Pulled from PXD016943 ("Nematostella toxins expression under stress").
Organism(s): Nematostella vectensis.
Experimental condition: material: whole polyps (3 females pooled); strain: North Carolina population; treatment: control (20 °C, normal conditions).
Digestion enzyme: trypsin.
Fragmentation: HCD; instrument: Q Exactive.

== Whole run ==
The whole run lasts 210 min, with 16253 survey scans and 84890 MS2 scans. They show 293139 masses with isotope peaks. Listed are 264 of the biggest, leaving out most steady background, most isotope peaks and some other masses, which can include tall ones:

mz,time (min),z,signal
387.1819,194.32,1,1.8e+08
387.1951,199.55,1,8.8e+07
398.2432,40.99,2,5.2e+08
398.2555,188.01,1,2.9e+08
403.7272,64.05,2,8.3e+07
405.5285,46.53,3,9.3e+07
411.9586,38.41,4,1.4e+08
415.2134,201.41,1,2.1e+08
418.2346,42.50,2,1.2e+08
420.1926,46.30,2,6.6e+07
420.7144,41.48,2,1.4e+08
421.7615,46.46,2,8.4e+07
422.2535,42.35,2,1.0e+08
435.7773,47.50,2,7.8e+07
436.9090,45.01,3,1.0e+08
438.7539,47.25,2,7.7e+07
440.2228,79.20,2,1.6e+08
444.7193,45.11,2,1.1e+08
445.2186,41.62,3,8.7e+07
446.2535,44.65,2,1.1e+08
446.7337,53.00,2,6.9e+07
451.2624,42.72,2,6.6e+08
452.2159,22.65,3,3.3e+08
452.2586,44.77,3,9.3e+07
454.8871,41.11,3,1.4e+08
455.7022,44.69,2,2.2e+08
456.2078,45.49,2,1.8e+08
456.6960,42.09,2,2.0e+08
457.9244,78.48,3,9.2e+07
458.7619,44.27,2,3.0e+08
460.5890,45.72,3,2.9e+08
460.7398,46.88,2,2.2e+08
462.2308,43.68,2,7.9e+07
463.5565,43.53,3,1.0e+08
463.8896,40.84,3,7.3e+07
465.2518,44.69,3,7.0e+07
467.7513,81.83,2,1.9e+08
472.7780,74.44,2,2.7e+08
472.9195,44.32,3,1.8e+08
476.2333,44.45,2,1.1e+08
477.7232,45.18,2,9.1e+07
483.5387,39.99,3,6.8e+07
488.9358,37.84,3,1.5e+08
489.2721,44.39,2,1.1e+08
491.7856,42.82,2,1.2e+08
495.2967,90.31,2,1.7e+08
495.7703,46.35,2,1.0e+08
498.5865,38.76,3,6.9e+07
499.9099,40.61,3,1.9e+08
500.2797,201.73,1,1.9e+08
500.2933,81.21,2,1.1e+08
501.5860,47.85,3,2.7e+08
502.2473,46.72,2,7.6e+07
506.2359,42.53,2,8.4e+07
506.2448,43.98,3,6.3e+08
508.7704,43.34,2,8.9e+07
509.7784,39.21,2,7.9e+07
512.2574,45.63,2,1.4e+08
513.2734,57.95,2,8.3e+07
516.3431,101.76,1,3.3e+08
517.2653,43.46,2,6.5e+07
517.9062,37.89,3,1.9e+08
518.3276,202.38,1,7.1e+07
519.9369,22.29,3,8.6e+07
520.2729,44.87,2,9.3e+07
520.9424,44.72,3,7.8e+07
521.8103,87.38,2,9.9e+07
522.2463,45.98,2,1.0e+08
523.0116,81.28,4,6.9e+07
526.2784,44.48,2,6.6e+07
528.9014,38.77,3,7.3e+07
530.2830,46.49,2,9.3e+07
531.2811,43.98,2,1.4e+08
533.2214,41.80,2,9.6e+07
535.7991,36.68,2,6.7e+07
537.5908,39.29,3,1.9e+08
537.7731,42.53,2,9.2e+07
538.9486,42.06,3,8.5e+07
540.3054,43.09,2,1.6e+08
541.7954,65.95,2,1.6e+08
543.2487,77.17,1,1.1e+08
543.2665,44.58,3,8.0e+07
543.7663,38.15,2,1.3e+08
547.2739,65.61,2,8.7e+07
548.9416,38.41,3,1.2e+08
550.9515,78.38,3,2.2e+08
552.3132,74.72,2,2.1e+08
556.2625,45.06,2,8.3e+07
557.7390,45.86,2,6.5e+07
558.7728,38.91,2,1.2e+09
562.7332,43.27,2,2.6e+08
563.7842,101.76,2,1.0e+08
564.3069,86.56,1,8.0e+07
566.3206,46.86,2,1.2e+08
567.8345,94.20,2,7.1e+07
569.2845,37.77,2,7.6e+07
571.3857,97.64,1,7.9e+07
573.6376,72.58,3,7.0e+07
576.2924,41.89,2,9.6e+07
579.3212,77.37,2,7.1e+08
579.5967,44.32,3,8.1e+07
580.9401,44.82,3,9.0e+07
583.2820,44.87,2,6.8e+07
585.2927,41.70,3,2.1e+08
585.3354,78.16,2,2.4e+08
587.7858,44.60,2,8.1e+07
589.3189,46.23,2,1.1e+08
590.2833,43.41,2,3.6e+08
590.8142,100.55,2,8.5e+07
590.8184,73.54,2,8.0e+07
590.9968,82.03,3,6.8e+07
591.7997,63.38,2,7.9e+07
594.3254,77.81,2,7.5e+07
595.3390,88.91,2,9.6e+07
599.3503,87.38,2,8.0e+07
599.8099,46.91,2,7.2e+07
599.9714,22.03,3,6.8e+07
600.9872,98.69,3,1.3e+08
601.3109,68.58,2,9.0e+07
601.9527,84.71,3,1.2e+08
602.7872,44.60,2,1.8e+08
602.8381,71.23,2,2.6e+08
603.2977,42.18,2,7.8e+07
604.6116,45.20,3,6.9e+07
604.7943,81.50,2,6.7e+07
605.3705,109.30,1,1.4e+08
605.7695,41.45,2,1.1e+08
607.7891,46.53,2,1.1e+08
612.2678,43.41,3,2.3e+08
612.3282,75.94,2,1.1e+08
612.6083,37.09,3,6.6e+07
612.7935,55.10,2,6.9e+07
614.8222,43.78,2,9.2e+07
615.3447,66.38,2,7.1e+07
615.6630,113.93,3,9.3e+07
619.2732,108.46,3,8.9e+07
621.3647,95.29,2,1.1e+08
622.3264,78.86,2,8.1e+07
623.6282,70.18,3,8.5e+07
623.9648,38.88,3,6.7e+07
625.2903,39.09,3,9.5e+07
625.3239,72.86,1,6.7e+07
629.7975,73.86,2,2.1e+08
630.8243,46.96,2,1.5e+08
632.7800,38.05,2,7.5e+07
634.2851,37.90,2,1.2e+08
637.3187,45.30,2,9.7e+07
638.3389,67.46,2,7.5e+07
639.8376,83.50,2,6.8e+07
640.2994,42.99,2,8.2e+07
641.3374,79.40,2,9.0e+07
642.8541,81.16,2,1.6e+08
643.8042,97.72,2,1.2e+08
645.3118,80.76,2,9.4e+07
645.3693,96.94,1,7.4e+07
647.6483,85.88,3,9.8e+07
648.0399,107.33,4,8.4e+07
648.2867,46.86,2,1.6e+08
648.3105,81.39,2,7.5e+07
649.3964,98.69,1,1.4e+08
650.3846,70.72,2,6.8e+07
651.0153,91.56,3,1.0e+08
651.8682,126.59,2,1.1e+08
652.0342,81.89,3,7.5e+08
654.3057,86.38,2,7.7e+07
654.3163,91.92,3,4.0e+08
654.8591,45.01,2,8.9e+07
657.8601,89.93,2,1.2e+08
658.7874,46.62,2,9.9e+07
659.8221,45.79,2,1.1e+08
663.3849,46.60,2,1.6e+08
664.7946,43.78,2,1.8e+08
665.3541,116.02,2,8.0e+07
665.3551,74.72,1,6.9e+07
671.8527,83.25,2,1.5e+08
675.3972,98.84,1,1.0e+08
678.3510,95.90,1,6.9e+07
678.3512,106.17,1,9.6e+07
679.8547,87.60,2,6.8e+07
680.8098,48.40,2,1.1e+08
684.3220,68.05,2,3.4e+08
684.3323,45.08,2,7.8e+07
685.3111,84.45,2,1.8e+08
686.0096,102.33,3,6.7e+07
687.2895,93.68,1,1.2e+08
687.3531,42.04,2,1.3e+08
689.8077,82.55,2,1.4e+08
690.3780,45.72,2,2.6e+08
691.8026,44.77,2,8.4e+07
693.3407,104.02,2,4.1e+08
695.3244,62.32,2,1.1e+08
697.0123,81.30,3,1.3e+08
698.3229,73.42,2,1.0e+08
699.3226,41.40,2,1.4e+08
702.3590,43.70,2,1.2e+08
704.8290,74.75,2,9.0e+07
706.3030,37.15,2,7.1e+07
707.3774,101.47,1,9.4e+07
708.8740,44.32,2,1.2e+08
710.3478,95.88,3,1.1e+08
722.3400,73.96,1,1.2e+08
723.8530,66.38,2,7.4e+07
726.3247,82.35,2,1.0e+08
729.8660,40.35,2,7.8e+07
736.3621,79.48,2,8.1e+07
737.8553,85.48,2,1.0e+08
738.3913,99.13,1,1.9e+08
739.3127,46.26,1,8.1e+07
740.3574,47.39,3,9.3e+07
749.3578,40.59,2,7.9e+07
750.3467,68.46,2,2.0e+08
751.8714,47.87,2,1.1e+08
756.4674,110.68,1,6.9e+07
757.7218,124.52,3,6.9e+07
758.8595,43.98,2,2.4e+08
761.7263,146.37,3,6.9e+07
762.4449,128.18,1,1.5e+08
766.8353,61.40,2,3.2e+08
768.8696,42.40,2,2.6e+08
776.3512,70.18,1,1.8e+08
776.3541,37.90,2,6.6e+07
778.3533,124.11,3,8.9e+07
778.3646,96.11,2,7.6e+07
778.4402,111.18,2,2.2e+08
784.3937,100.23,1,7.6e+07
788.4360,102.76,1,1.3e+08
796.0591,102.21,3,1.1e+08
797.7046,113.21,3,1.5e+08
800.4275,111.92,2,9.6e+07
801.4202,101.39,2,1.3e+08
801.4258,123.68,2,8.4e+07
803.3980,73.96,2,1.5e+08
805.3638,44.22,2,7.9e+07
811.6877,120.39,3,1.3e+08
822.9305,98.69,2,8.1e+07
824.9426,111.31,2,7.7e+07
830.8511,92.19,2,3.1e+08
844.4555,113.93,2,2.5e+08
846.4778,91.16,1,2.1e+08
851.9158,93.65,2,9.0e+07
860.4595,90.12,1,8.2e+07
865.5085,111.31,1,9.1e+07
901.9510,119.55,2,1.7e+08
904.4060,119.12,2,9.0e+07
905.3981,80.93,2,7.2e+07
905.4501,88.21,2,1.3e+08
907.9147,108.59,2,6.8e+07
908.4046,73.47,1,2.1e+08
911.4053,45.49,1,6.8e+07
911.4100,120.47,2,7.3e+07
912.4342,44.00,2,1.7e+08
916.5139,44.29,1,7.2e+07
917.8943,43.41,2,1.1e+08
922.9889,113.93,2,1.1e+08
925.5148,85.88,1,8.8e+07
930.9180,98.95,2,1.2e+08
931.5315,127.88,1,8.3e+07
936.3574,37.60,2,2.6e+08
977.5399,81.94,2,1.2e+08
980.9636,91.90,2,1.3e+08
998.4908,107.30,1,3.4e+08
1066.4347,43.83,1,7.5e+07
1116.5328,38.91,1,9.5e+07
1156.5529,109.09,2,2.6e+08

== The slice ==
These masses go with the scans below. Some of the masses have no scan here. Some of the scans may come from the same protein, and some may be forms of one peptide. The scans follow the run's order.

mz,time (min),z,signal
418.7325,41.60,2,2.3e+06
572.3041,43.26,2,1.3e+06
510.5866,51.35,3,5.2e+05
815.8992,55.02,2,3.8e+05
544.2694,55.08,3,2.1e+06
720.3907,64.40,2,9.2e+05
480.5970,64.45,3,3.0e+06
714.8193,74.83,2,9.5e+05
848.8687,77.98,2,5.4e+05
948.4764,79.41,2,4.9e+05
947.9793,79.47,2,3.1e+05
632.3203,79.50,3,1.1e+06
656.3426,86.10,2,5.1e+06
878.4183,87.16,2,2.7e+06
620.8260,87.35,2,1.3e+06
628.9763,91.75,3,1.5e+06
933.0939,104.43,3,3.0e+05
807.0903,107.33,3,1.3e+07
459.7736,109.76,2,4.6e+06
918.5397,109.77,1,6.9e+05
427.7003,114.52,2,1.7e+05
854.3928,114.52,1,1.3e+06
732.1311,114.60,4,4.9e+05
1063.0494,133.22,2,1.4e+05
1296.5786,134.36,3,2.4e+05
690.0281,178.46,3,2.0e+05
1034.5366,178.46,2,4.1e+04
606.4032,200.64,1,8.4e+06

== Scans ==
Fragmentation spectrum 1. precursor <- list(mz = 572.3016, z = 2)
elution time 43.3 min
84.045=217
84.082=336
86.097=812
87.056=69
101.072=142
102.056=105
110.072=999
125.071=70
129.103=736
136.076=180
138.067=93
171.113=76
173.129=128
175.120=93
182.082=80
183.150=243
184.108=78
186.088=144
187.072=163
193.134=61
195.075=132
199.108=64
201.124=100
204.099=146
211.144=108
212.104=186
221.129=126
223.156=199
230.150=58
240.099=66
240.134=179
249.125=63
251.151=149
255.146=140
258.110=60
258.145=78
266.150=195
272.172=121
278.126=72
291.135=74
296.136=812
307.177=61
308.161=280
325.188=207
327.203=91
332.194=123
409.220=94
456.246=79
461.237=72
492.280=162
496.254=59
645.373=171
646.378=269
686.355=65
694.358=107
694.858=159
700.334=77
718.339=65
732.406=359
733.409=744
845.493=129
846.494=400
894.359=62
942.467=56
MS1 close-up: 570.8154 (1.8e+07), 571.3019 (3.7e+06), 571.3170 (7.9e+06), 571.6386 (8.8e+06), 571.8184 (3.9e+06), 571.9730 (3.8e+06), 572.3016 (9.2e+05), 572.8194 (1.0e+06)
What each peak is: no ion series assigned
Peptide call: no reliable match

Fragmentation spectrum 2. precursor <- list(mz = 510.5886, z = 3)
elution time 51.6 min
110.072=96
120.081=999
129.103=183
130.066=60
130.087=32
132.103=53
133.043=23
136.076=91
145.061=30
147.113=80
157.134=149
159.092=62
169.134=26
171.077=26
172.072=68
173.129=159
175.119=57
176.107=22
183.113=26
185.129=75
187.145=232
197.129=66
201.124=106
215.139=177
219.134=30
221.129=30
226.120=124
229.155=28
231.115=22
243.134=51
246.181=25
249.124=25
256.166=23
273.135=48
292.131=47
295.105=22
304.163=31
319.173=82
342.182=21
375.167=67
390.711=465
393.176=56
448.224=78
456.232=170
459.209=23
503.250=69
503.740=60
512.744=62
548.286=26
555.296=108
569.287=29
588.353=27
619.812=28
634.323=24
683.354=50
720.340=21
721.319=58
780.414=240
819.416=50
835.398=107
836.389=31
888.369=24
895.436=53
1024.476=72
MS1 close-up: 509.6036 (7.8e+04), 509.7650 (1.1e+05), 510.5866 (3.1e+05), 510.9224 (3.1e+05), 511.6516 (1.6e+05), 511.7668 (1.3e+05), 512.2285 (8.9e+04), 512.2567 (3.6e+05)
What each peak is: 110.072 = immonium H | 120.081 = immonium F | 145.061 = b2 | 175.119 = y1 | 187.145 = internal-TL-CO | 197.129 = internal-TL-H2O | 215.139 = internal-TL | 221.129 = internal-FT-CO | 226.120 = internal-PQ | 231.115 = internal-FT-H2O | 243.134 = internal-LE | 249.124 = internal-FT | 292.131 = b3 | 319.173 = y3 | 342.182 = y6²⁺ | 375.167 = b4-H2O | 390.711 = y7²⁺ | 393.176 = b4 | 448.224 = y8²⁺ | 456.232 = y4 | 459.209 = internal-TLED | 503.740 = y9-H2O²⁺ | 512.744 = y9²⁺ | 555.296 = y5 | 569.287 = y10²⁺ | 619.812 = y11²⁺ | 683.354 = y6 | 780.414 = y7 | 895.436 = y8 | 1024.476 = y9
Peptide call: SGFTLEDPQVHSGR (confidence 99%)

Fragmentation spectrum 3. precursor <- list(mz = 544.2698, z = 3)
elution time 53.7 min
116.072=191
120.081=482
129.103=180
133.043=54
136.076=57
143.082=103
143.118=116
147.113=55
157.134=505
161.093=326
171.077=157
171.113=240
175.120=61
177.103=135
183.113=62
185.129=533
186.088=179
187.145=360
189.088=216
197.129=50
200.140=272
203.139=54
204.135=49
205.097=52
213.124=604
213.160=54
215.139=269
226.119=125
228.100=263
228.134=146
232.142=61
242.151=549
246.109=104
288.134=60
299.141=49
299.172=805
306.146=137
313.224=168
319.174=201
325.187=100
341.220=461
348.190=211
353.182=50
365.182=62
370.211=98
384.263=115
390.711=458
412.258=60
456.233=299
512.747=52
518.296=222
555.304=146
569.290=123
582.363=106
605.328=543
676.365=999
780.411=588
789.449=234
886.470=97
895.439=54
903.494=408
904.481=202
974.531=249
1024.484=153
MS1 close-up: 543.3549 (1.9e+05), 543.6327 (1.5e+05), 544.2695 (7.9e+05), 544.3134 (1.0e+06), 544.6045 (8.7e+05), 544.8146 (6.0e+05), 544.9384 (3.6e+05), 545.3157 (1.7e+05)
Relative to scan 2, this peptide measures about 101.04 Da heavier. Shared peaks include scan 2's y4, y5, y7, y7²⁺, y8, y9, y9²⁺ and y10²⁺. Shifted by that mass: that scan's b2 to 246.109 (b3 here).
What each peak is: 120.081 = immonium F | 161.093 = a2 | 171.077 = b2-H2O | 175.120 = y1 | 189.088 = b2 | 228.100 = b3-H2O | 232.142 = y2 | 246.109 = b3 | 288.134 = internal-GFT-H2O | 306.146 = internal-GFT | 319.174 = y3 | 325.187 = internal-PQV | 390.711 = y7²⁺ | 456.233 = y4 | 512.747 = y9²⁺ | 555.304 = y5 | 569.290 = y10²⁺ | 780.411 = y7 | 895.439 = y8 | 1024.484 = y9
Peptide call: TSGFTLEDPQVHSGR (confidence 99%)

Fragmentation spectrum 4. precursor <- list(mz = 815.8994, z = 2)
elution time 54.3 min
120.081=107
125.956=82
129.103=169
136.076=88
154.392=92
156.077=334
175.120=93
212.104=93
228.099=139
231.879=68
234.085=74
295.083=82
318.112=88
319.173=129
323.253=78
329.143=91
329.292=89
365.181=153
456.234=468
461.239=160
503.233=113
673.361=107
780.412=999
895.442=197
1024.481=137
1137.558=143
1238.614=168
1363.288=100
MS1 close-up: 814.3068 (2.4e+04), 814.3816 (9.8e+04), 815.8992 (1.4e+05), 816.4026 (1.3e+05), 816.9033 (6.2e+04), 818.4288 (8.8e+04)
The same neutral mass as scan 3, at another charge. Shared peaks include scan 3's y1, y3, y4, y7, y8 and y9.
What each peak is: 120.081 = immonium F | 175.120 = y1 | 228.099 = b3-H2O | 319.173 = y3 | 456.234 = y4 | 780.412 = y7 | 895.442 = y8 | 1024.481 = y9 | 1137.558 = y10 | 1238.614 = y11
Peptide call: TSGFTLEDPQVHSGR (confidence 99%)

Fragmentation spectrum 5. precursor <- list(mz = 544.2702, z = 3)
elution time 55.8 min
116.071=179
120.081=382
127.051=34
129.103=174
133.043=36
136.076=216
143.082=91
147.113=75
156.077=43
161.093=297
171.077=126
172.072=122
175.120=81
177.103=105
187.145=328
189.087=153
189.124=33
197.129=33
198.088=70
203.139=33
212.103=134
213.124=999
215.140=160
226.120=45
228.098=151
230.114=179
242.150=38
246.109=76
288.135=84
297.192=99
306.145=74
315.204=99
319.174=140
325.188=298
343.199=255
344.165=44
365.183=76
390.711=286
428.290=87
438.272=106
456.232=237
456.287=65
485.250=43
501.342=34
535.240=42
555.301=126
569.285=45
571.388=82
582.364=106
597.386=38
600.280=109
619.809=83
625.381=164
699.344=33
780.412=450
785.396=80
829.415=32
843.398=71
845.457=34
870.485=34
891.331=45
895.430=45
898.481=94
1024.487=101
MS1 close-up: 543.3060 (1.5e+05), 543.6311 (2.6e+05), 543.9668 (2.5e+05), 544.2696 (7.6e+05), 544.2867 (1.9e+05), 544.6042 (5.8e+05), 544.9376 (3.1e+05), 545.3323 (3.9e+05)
Same precursor as scan 3, but 2 min later. Recurring here: that scan's y3, y4, y5, y7, y7²⁺, y8, y9 and y10²⁺.
What each peak is: 120.081 = immonium F | 161.093 = a2 | 171.077 = b2-H2O | 175.120 = y1 | 189.087 = b2 | 228.098 = b3-H2O | 246.109 = b3 | 288.135 = internal-GFT-H2O | 306.145 = internal-GFT | 319.174 = y3 | 325.188 = internal-PQV | 390.711 = y7²⁺ | 456.232 = y4 | 555.301 = y5 | 569.285 = y10²⁺ | 619.809 = y11²⁺ | 780.412 = y7 | 895.430 = y8 | 1024.487 = y9
Peptide call: TSGFTLEDPQVHSGR (confidence 99%)

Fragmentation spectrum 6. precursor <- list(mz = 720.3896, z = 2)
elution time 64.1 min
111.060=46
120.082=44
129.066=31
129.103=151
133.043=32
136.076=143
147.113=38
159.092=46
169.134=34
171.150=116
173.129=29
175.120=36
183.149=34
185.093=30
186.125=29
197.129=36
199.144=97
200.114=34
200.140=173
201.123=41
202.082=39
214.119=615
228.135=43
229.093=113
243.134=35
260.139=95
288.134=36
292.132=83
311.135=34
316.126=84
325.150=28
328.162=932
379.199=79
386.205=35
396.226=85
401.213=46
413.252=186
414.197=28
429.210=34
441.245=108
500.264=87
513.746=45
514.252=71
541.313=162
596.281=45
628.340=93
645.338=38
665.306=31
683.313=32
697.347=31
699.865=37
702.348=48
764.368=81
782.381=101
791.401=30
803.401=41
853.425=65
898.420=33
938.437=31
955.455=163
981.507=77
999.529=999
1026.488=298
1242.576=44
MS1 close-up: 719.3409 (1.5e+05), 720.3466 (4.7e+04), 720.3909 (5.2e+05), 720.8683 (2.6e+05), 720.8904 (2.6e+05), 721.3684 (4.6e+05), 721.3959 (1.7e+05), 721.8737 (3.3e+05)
What each peak is: 120.082 = immonium F | 129.103 = y1-H2O | 147.113 = y1 | 169.134 = internal-PV-CO | 186.125 = a2 | 197.129 = internal-PV | 200.140 = y2-H2O | 201.123 = y2-NH3 | 214.119 = b2 | 228.135 = internal-NI | 229.093 = internal-NN | 311.135 = b3-NH3 | 328.162 = b3 | 413.252 = a4 | 441.245 = b4 | 500.264 = y9²⁺ | 541.313 = y5 | 596.281 = internal-PVFDH | 683.313 = internal-PVFDHS | 803.401 = y7 | 981.507 = y9-H2O | 999.529 = y9
Peptide call: VNNIPVFDHSVAK (confidence 98%)

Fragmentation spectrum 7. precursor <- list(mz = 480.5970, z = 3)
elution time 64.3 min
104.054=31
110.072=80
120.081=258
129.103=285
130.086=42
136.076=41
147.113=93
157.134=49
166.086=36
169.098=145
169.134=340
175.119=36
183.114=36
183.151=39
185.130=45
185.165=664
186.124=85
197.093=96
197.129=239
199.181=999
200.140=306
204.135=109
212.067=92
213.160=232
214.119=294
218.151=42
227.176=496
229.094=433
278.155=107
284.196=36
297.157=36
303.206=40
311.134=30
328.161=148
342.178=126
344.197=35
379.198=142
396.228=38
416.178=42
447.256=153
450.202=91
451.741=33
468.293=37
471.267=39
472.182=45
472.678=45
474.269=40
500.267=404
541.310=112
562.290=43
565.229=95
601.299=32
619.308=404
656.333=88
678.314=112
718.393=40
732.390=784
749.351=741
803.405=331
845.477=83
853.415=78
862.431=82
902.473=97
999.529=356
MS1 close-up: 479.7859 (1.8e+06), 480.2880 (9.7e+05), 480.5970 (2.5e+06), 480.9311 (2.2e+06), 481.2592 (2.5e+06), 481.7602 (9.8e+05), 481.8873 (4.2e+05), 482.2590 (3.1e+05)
Same neutral mass as scan 6, in a different charge state and at about the same time. Recurring here: scan 6's b2, b3, y1, y5, y7, y9 and y9²⁺.
What each peak is: 110.072 = immonium H | 120.081 = immonium F | 129.103 = y1-H2O | 130.086 = y1-NH3 | 147.113 = y1 | 186.124 = a2 | 197.093 = b2-NH3 | 200.140 = y2-H2O | 214.119 = b2 | 218.151 = y2 | 311.134 = b3-NH3 | 328.161 = b3 | 342.178 = internal-NNI | 344.197 = internal-PVF | 451.741 = y8²⁺ | 500.267 = y9²⁺ | 541.310 = y5 | 656.333 = y6 | 803.405 = y7 | 902.473 = y8 | 999.529 = y9
Peptide call: VNNIPVFDHSVAK (confidence 99%)

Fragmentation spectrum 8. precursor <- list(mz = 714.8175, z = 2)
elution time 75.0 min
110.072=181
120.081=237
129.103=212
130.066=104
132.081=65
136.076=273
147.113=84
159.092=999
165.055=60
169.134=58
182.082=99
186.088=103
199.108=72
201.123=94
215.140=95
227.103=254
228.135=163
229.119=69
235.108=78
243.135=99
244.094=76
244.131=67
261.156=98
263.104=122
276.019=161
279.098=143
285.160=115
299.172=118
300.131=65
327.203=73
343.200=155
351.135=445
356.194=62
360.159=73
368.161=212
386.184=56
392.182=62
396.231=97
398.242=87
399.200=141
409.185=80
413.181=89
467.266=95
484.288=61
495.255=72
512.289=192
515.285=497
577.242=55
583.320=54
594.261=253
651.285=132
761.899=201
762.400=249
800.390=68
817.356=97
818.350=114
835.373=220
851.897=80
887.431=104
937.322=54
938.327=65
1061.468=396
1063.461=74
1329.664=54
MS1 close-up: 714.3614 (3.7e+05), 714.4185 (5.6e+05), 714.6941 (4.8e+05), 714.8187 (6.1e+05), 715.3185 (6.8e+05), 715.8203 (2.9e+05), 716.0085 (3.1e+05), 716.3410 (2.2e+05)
What each peak is: 110.072 = immonium H | 129.103 = a2 | 136.076 = immonium Y | 159.092 = immonium W | 182.082 = y1 | 368.161 = y2 | 409.185 = b4 | 413.181 = internal-PEW | 577.242 = b6-NH3 | 594.261 = b6 | 651.285 = b7 | 817.356 = b9-H2O | 818.350 = b9-NH3 | 835.373 = b9 | 1061.468 = b11
Peptide call: VGHDNAGPSPEWY (confidence 99%)

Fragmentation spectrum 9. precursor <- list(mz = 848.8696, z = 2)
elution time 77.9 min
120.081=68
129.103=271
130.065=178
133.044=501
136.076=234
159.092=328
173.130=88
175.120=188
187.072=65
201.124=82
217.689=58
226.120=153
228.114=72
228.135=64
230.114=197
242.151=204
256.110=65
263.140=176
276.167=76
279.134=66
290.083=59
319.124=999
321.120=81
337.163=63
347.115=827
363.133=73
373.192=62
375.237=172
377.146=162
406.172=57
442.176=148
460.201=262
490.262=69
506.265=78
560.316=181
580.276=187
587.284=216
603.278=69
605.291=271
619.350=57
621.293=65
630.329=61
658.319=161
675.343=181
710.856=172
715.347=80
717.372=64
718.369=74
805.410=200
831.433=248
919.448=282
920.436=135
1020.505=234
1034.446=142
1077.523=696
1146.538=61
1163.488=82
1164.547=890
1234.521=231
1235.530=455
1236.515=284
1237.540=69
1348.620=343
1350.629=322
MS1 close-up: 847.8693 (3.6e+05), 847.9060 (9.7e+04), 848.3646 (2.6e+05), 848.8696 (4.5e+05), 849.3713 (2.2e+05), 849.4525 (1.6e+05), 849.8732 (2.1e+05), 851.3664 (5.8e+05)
What each peak is: 133.044 = a1 | 159.092 = immonium W | 175.120 = y1 | 319.124 = a2 | 347.115 = b2 | 375.237 = y3 | 460.201 = b3 | 560.316 = y5 | 658.319 = y6-NH3 | 675.343 = y6 | 1034.446 = y9 | 1163.488 = y10 | 1234.521 = y11 | 1235.530 = y11 M+1
Peptide call: C[Carbamidomethyl]WLAEDEDDGQTVR as its M+3 isotope (confidence 99%)

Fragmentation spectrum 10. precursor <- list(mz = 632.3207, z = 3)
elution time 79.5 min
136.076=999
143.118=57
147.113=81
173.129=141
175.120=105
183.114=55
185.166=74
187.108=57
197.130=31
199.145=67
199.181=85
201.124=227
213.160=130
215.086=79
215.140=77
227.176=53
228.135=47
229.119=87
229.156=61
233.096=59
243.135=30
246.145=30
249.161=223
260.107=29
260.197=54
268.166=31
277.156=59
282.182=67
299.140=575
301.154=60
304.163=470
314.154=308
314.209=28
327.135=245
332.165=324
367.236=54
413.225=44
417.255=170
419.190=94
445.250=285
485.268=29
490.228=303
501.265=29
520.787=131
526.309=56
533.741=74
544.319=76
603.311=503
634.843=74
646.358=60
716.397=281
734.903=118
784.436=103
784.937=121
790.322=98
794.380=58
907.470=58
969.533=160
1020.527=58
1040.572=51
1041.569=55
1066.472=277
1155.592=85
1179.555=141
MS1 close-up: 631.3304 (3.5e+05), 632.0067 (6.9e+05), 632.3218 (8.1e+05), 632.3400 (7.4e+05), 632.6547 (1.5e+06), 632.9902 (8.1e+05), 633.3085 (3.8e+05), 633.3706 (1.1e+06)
What each peak is: 136.076 = immonium Y | 175.120 = y1 | 199.181 = internal-II-CO | 201.124 = internal-DI-CO | 227.176 = internal-II | 229.119 = internal-DI | 249.161 = a2 | 277.156 = b2 | 301.154 = internal-GDK | 304.163 = y2 | 419.190 = y3 | 490.228 = y4 | 533.741 = b10²⁺ | 603.311 = y5 | 716.397 = y6 | 1066.472 = b10 | 1179.555 = b11
Peptide call: LYGDKGETSDIILADER (confidence 99%)

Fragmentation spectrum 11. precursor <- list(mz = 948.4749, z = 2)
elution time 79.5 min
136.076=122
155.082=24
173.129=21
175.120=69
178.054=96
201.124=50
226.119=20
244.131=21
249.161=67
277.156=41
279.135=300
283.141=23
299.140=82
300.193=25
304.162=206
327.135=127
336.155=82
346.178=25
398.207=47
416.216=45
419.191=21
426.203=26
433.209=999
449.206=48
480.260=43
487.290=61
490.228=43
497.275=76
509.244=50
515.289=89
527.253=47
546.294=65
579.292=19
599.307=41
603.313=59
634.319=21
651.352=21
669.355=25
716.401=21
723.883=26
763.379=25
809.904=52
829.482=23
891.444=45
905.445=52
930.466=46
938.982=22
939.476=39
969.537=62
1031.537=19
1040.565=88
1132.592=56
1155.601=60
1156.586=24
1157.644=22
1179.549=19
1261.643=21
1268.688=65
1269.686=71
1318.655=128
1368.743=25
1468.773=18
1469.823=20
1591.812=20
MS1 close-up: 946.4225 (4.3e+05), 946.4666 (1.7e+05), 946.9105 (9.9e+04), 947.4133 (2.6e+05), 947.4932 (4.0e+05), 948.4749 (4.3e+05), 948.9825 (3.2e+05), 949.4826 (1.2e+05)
What each peak is: 136.076 = immonium Y | 175.120 = y1 | 249.161 = a2 | 277.156 = b2 | 304.162 = y2 | 416.216 = internal-KGET | 419.191 = y3 | 449.206 = b4 | 490.228 = y4 | 603.313 = y5 | 634.319 = b6 | 716.401 = y6 | 723.883 = y13²⁺ | 809.904 = y15²⁺ | 829.482 = y7 | 891.444 = y16²⁺ | 938.982 = precursor-H2O²⁺ | 939.476 = precursor-H2O²⁺ M+1 | 1031.537 = y9 | 1132.592 = y10 | 1179.549 = b11 | 1261.643 = y11 | 1318.655 = y12
Peptide call: LYGDKGETSDIILADER as its M+1 isotope (confidence 90%)

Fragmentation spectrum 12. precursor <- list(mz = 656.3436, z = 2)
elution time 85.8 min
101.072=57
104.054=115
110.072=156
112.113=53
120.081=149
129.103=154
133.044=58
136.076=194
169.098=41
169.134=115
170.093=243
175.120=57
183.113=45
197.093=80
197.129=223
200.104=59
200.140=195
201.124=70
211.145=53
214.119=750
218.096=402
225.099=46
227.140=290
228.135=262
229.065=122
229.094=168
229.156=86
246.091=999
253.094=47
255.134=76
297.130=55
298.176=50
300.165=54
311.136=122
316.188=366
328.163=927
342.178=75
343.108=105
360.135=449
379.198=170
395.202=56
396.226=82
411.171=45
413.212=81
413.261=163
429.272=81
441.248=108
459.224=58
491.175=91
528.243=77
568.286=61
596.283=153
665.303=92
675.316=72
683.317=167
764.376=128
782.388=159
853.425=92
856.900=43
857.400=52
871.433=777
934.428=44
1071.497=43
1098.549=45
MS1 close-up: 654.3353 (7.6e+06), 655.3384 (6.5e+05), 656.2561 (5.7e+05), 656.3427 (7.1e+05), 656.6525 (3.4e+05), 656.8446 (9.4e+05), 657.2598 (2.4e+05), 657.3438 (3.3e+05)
Relative to scan 6, the neutral mass is about 128.09 Da lighter. Shared peaks include that scan's b2, b3 and b4. Shifted by that mass: that scan's y5 to 413.212 (y4 here), y7 to 675.316 (y6 here), y9 to 871.433 (y8 here).
What each peak is: 110.072 = immonium H | 120.081 = immonium F | 197.093 = b2-NH3 | 214.119 = b2 | 300.165 = a3 | 311.136 = b3-NH3 | 328.163 = b3 | 342.178 = internal-NNI | 395.202 = y4-H2O | 413.212 = y4 | 441.248 = b4 | 459.224 = internal-PVFD | 528.243 = y5 | 596.283 = internal-PVFDH | 675.316 = y6 | 683.317 = internal-PVFDHS | 853.425 = y8-H2O | 871.433 = y8
Peptide call: VNNIPVFDHSVA (confidence 99%)

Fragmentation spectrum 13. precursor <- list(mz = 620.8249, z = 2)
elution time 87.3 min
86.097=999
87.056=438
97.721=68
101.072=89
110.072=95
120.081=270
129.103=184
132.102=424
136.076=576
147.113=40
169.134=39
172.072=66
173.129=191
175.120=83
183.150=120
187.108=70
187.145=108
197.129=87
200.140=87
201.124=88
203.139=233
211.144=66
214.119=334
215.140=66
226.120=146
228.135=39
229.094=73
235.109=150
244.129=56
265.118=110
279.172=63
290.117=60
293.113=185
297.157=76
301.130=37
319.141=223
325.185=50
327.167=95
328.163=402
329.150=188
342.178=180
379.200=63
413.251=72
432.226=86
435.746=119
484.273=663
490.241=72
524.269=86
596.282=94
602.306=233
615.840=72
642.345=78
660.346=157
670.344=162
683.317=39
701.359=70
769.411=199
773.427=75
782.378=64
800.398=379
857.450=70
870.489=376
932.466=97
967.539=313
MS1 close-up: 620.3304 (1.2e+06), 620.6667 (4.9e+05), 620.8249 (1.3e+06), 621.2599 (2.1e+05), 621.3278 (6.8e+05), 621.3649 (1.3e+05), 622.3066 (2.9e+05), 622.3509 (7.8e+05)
Against scan 12, the neutral mass is about 71.04 Da lighter. The peaks in common include that scan's b2 and b3. Shifted by that mass: scan 12's y4 to 342.178 (y3 here), y8 to 800.398 (y7 here).
What each peak is: 86.097 = immonium L/I | 87.056 = immonium N | 110.072 = immonium H | 120.081 = immonium F | 187.108 = y2-H2O | 214.119 = b2 | 325.185 = internal-NIP | 328.163 = b3 | 342.178 = y3 | 596.282 = internal-PVFDH | 683.317 = internal-PVFDHS | 782.378 = y7-H2O | 800.398 = y7
Peptide call: VNNIPVFDHSV (confidence 55%)

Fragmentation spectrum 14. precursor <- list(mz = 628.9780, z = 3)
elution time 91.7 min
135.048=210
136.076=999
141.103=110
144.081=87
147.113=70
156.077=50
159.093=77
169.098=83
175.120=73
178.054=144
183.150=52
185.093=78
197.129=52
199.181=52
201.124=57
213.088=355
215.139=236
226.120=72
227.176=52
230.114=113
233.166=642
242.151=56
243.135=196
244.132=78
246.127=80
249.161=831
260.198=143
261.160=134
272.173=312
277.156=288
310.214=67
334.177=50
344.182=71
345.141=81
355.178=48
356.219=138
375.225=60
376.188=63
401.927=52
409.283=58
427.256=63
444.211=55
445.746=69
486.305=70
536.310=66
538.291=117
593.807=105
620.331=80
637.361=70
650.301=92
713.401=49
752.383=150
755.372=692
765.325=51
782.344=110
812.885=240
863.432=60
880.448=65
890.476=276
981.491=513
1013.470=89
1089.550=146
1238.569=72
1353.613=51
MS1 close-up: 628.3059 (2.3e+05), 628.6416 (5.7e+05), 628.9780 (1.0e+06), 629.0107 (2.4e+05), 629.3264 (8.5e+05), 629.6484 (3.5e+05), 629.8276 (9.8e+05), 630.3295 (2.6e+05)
What each peak is: 147.113 = y1 | 159.093 = immonium W | 201.124 = b2 | 445.746 = y7²⁺ | 536.310 = y4 | 765.325 = b7-NH3 | 782.344 = b7 | 890.476 = y7
Peptide call: ISHDNTNPDPAWFLEK as its M+1 isotope (confidence 45%)

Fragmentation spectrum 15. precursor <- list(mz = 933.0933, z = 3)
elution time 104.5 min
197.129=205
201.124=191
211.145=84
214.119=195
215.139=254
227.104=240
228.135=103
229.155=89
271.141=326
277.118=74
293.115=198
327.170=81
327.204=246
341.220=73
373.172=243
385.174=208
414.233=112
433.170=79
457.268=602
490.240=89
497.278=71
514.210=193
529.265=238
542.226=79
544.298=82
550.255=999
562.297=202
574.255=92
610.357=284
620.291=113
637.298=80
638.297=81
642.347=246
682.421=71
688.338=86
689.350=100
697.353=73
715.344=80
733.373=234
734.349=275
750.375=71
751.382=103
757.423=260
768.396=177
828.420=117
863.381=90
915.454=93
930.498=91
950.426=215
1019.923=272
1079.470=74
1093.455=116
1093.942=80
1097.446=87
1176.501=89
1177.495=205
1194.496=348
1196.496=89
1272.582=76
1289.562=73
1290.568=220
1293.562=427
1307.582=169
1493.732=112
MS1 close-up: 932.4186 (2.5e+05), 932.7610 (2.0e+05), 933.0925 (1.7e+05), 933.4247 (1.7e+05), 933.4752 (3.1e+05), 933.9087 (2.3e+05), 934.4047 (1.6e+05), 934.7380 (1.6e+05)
What each peak is: 497.278 = b5 | 562.297 = y5 | 610.357 = b6 | 734.349 = y7 | 757.423 = b7 | 950.426 = y9 | 1019.923 = y17²⁺ | 1079.470 = y10 | 1093.455 = y18²⁺ | 1194.496 = y11 | 1289.562 = y12-H2O | 1290.568 = y12-NH3 | 1307.582 = y12
Peptide call: GKDPVIFPC[Carbamidomethyl]QC[Carbamidomethyl]WLDESEGDGQTTR as its M+2 isotope (confidence 90%)

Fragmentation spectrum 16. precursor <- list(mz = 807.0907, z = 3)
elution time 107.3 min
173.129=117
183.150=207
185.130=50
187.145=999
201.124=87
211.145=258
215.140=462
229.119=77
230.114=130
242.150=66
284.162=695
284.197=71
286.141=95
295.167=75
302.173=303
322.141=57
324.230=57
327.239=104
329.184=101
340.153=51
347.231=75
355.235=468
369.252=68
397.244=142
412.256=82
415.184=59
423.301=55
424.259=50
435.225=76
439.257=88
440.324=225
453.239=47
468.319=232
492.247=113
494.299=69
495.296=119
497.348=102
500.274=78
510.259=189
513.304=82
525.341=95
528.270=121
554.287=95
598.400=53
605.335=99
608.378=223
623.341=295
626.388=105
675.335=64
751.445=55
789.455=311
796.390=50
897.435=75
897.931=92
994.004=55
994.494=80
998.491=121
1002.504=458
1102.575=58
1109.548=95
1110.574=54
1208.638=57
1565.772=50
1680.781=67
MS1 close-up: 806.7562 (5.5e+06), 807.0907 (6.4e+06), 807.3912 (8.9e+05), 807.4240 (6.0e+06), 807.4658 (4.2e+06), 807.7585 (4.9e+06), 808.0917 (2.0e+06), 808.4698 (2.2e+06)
What each peak is: no ion series assigned
Peptide call: unidentified

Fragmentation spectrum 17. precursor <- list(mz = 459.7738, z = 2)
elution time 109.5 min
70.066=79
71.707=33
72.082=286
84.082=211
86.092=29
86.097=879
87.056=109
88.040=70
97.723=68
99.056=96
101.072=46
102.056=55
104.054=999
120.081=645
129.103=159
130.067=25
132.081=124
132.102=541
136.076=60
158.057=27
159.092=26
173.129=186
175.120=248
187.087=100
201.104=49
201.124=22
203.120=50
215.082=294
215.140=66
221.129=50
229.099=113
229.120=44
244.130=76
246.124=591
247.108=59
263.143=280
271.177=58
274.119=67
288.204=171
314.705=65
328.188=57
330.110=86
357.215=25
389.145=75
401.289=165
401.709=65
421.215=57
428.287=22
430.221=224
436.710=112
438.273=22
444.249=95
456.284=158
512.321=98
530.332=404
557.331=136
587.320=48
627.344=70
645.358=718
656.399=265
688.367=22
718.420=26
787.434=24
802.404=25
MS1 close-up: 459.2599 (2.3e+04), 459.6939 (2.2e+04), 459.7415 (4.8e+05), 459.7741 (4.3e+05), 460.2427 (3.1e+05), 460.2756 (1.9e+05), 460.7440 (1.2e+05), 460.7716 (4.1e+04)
What each peak is: 72.082 = immonium V | 84.082 = immonium K-NH3 | 86.097 = immonium L/I | 88.040 = immonium D | 104.054 = immonium M | 132.102 = y1 | 173.129 = a2 | 201.124 = b2 | 263.143 = y2 | 328.188 = internal-DLV | 357.215 = internal-LKD | 444.249 = b4 | 456.284 = internal-KDLV | 557.331 = b5 | 656.399 = b6 | 718.420 = y6 | 787.434 = b7
Peptide call: SLKDLVML (confidence 95%)

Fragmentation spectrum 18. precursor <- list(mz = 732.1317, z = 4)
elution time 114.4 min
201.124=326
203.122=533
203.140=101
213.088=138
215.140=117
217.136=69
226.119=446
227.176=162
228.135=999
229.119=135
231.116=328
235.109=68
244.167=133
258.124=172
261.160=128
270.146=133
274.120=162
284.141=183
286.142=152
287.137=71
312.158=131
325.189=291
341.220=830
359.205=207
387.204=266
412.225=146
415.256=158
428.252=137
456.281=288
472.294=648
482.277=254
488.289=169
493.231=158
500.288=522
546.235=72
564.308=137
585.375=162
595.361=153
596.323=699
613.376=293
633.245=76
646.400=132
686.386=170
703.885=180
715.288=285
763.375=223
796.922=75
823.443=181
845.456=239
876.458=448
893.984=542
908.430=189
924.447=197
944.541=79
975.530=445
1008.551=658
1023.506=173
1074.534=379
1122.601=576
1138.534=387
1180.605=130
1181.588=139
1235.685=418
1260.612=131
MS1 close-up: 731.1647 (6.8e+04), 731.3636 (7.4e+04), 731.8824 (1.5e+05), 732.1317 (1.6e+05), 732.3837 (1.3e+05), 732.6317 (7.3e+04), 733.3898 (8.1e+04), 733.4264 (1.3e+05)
What each peak is: 203.122 = a2 | 228.135 = y4-NH3²⁺ | 231.116 = b2 | 312.158 = internal-VDP | 359.205 = y3 | 412.225 = y7²⁺ | 472.294 = y4 | 596.323 = y15³⁺ | 686.386 = y6 | 703.885 = y12²⁺ | 796.922 = y13²⁺ | 823.443 = y7 | 845.456 = y14²⁺ | 893.984 = y15²⁺ | 924.447 = b9 | 1023.506 = b10 | 1138.534 = b11 | 1180.605 = y10
Peptide call: MVIGHNNTGVDPPWLLEEVHVDIPSR as its M+1 isotope (confidence 90%)

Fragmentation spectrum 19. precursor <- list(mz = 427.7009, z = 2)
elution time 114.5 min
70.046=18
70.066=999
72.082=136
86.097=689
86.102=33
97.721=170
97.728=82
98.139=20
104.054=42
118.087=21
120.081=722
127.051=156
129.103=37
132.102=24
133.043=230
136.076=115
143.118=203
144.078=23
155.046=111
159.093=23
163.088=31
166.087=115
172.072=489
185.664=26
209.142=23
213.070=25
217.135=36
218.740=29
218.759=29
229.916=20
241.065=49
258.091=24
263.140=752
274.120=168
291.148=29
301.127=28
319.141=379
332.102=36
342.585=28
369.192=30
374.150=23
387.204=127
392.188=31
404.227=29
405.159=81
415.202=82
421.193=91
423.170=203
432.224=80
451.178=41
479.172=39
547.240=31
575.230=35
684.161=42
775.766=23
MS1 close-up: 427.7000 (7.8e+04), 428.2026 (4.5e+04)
What each peak is: 70.066 = immonium P | 86.097 = immonium L/I | 120.081 = immonium F | 133.043 = immonium C(cam) | 144.078 = a2 | 155.046 = b2-NH3 | 166.087 = y1 | 172.072 = b2 | 258.091 = internal-C[Carbamidomethyl]P | 263.140 = y2 | 291.148 = a3 | 319.141 = b3 | 405.159 = y3-H2O | 415.202 = b4-NH3 | 421.193 = internal-FIC[Carbamidomethyl] | 423.170 = y3 | 432.224 = b4 | 575.230 = b5-NH3
Peptide call: GNFIC[Carbamidomethyl]PF (confidence 95%)

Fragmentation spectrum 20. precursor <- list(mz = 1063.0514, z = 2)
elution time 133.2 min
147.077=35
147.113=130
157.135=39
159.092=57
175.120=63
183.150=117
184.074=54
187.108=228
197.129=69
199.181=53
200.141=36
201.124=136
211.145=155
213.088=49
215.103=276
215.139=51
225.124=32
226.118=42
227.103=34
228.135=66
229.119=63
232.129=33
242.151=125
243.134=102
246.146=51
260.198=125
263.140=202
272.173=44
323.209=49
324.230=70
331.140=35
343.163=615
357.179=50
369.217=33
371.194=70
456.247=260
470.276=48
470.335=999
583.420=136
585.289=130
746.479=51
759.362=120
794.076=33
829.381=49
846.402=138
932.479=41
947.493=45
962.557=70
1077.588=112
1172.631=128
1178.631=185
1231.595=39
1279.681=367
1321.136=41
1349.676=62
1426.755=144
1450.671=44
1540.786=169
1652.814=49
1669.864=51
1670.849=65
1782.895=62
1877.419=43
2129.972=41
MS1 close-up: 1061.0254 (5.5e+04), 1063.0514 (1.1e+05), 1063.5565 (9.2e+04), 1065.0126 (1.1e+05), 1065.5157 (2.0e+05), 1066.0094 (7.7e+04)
What each peak is: 147.113 = y1 | 183.150 = internal-LP-CO | 187.108 = a2 | 200.141 = internal-VQ-CO | 211.145 = internal-LP | 215.103 = b2 | 215.139 = internal-LE-CO | 225.124 = internal-LE-H2O | 228.135 = internal-VQ | 242.151 = internal-QL | 243.134 = internal-LE | 260.198 = y2 | 324.230 = internal-LPL | 343.163 = b3 | 357.179 = internal-LEN | 371.194 = internal-QLE | 456.247 = b4 | 470.335 = y4 | 583.420 = y5 | 585.289 = b5 | 746.479 = y6 | 829.381 = b7-NH3 | 846.402 = b7 | 962.557 = y8 | 1077.588 = y9 | 1178.631 = y10 | 1279.681 = y11 | 1426.755 = y12 | 1540.786 = y13 | 1652.814 = y14-NH3
Peptide call: DVQLENFTTDSEYLPLIK (confidence 99%)

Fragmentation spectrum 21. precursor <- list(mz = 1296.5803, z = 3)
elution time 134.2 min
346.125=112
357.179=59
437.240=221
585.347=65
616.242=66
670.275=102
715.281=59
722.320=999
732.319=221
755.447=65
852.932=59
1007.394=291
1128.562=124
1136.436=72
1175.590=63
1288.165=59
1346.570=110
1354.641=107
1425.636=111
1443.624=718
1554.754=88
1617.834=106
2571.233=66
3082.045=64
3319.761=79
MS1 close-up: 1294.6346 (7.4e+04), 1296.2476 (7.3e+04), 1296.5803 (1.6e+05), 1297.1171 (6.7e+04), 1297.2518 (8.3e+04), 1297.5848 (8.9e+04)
What each peak is: 346.125 = internal-TED | 357.179 = internal-ADAV | 437.240 = internal-PPLE | 585.347 = b6 | 722.320 = y14²⁺ | 755.447 = b8 | 1007.394 = y10 | 1128.562 = b11 | 1136.436 = y11 | 1346.570 = y13 | 1354.641 = b13 | 1425.636 = y14-H2O | 1443.624 = y14 | 1554.754 = b15
Peptide call: MIGLGLGIDEEPEAEGADAVTEDMPPLEGDDANDDASK as its M+1 isotope (confidence 60%)

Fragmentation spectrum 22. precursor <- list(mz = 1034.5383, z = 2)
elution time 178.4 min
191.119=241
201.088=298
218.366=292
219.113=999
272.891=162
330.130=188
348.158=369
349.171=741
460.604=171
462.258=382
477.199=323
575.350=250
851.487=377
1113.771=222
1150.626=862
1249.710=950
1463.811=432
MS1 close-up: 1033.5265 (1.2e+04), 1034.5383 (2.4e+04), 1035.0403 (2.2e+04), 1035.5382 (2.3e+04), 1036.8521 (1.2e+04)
What each peak is: 191.119 = a2 | 201.088 = internal-AE | 219.113 = b2 | 330.130 = internal-AEE | 348.158 = b3 | 349.171 = y3 | 462.258 = y4 | 477.199 = b4 | 575.350 = y5 | 851.487 = y7 | 1150.626 = y10 | 1249.710 = y11 | 1463.811 = y13
Peptide call: FAEEQDVVDAILYLLSDK (confidence 99%)

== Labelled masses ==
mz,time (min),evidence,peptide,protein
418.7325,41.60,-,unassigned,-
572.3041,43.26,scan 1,unassigned,-
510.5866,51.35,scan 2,SGFTLEDPQVHSGR,Histidine kinase/HSP90-like ATPase domain-containing protein (A7RJ66)
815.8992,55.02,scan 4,TSGFTLEDPQVHSGR,Histidine kinase/HSP90-like ATPase domain-containing protein (A7RJ66)
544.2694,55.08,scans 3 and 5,TSGFTLEDPQVHSGR,Histidine kinase/HSP90-like ATPase domain-containing protein (A7RJ66)
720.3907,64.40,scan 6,VNNIPVFDHSVAK,Uncharacterized protein (A7RQ40)
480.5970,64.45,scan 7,VNNIPVFDHSVAK,Uncharacterized protein (A7RQ40)
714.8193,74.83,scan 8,VGHDNAGPSPEWY,PLAT domain-containing protein (A7RES4)
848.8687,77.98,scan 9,C[Carbamidomethyl]WLAEDEDDGQTVR as its M+3 isotope,PLAT domain-containing protein (A7RES4)
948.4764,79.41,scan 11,LYGDKGETSDIILADER as its M+1 isotope,PLAT domain-containing protein (A7RES4)
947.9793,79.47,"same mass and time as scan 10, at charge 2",LYGDKGETSDIILADER,PLAT domain-containing protein (A7RES4)
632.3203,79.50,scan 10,LYGDKGETSDIILADER,PLAT domain-containing protein (A7RES4)
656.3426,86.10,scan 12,VNNIPVFDHSVA,Uncharacterized protein (A7RQ40)
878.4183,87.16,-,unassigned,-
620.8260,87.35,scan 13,VNNIPVFDHSV (uncertain),"Uncharacterized protein (A7RQ40), if the peptide is right"
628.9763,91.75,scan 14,ISHDNTNPDPAWFLEK as its M+1 isotope (only a guess),"PLAT domain-containing protein (A7RES4), if the peptide is right"
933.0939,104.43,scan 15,GKDPVIFPC[Carbamidomethyl]QC[Carbamidomethyl]WLDESEGDGQTTR as its M+2 isotope,PLAT domain-containing protein (A7RES4)
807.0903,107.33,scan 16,unassigned,-
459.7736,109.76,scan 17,SLKDLVML,Histidine kinase/HSP90-like ATPase domain-containing protein (A7RJ66)
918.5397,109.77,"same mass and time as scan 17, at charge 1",SLKDLVML,Histidine kinase/HSP90-like ATPase domain-containing protein (A7RJ66)
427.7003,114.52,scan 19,GNFIC[Carbamidomethyl]PF,Uncharacterized protein (A7RQ40)
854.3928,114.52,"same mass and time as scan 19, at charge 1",GNFIC[Carbamidomethyl]PF,Uncharacterized protein (A7RQ40)
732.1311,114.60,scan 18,MVIGHNNTGVDPPWLLEEVHVDIPSR as its M+1 isotope,PLAT domain-containing protein (A7RES4)
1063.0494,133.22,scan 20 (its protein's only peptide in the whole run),DVQLENFTTDSEYLPLIK,Histone deacetylase 11 (A7RVS1) (rests on one peptide)
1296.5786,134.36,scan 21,MIGLGLGIDEEPEAEGADAVTEDMPPLEGDDANDDASK as its M+1 isotope (uncertain),"Histidine kinase/HSP90-like ATPase domain-containing protein (A7RJ66), if the peptide is right"
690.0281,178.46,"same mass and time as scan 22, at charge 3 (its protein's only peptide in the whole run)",FAEEQDVVDAILYLLSDK,L-xylulose reductase (A7SDX1) (rests on one peptide)
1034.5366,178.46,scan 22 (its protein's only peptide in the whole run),FAEEQDVVDAILYLLSDK,L-xylulose reductase (A7SDX1) (rests on one peptide)
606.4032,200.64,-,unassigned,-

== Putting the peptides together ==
- Scans 2, 3, 4, 5 and 17: 3 peptides of Histidine kinase/HSP90-like ATPase domain-containing protein (NEMVEDRAFT_v1g178640, A7RJ66). These scans cover residues 652-659 and 667-681 of its 727 residues. Scan 21 may belong here too.
- Scans 6, 7, 12 and 19: 3 peptides of Uncharacterized protein (NEMVEDRAFT_v1g239906, A7RQ40). These scans cover residues 107-113 and 170-182 of its 225 residues. Scan 13 may belong here too.
- Scans 8, 9, 10, 11, 15 and 18: 5 peptides of PLAT domain-containing protein (NEMVEDRAFT_v1g60205, A7RES4). These scans cover residues 49-62, 123-146, 355-367, 598-614 and 639-664 of its 804 residues. Scan 14 may belong here too.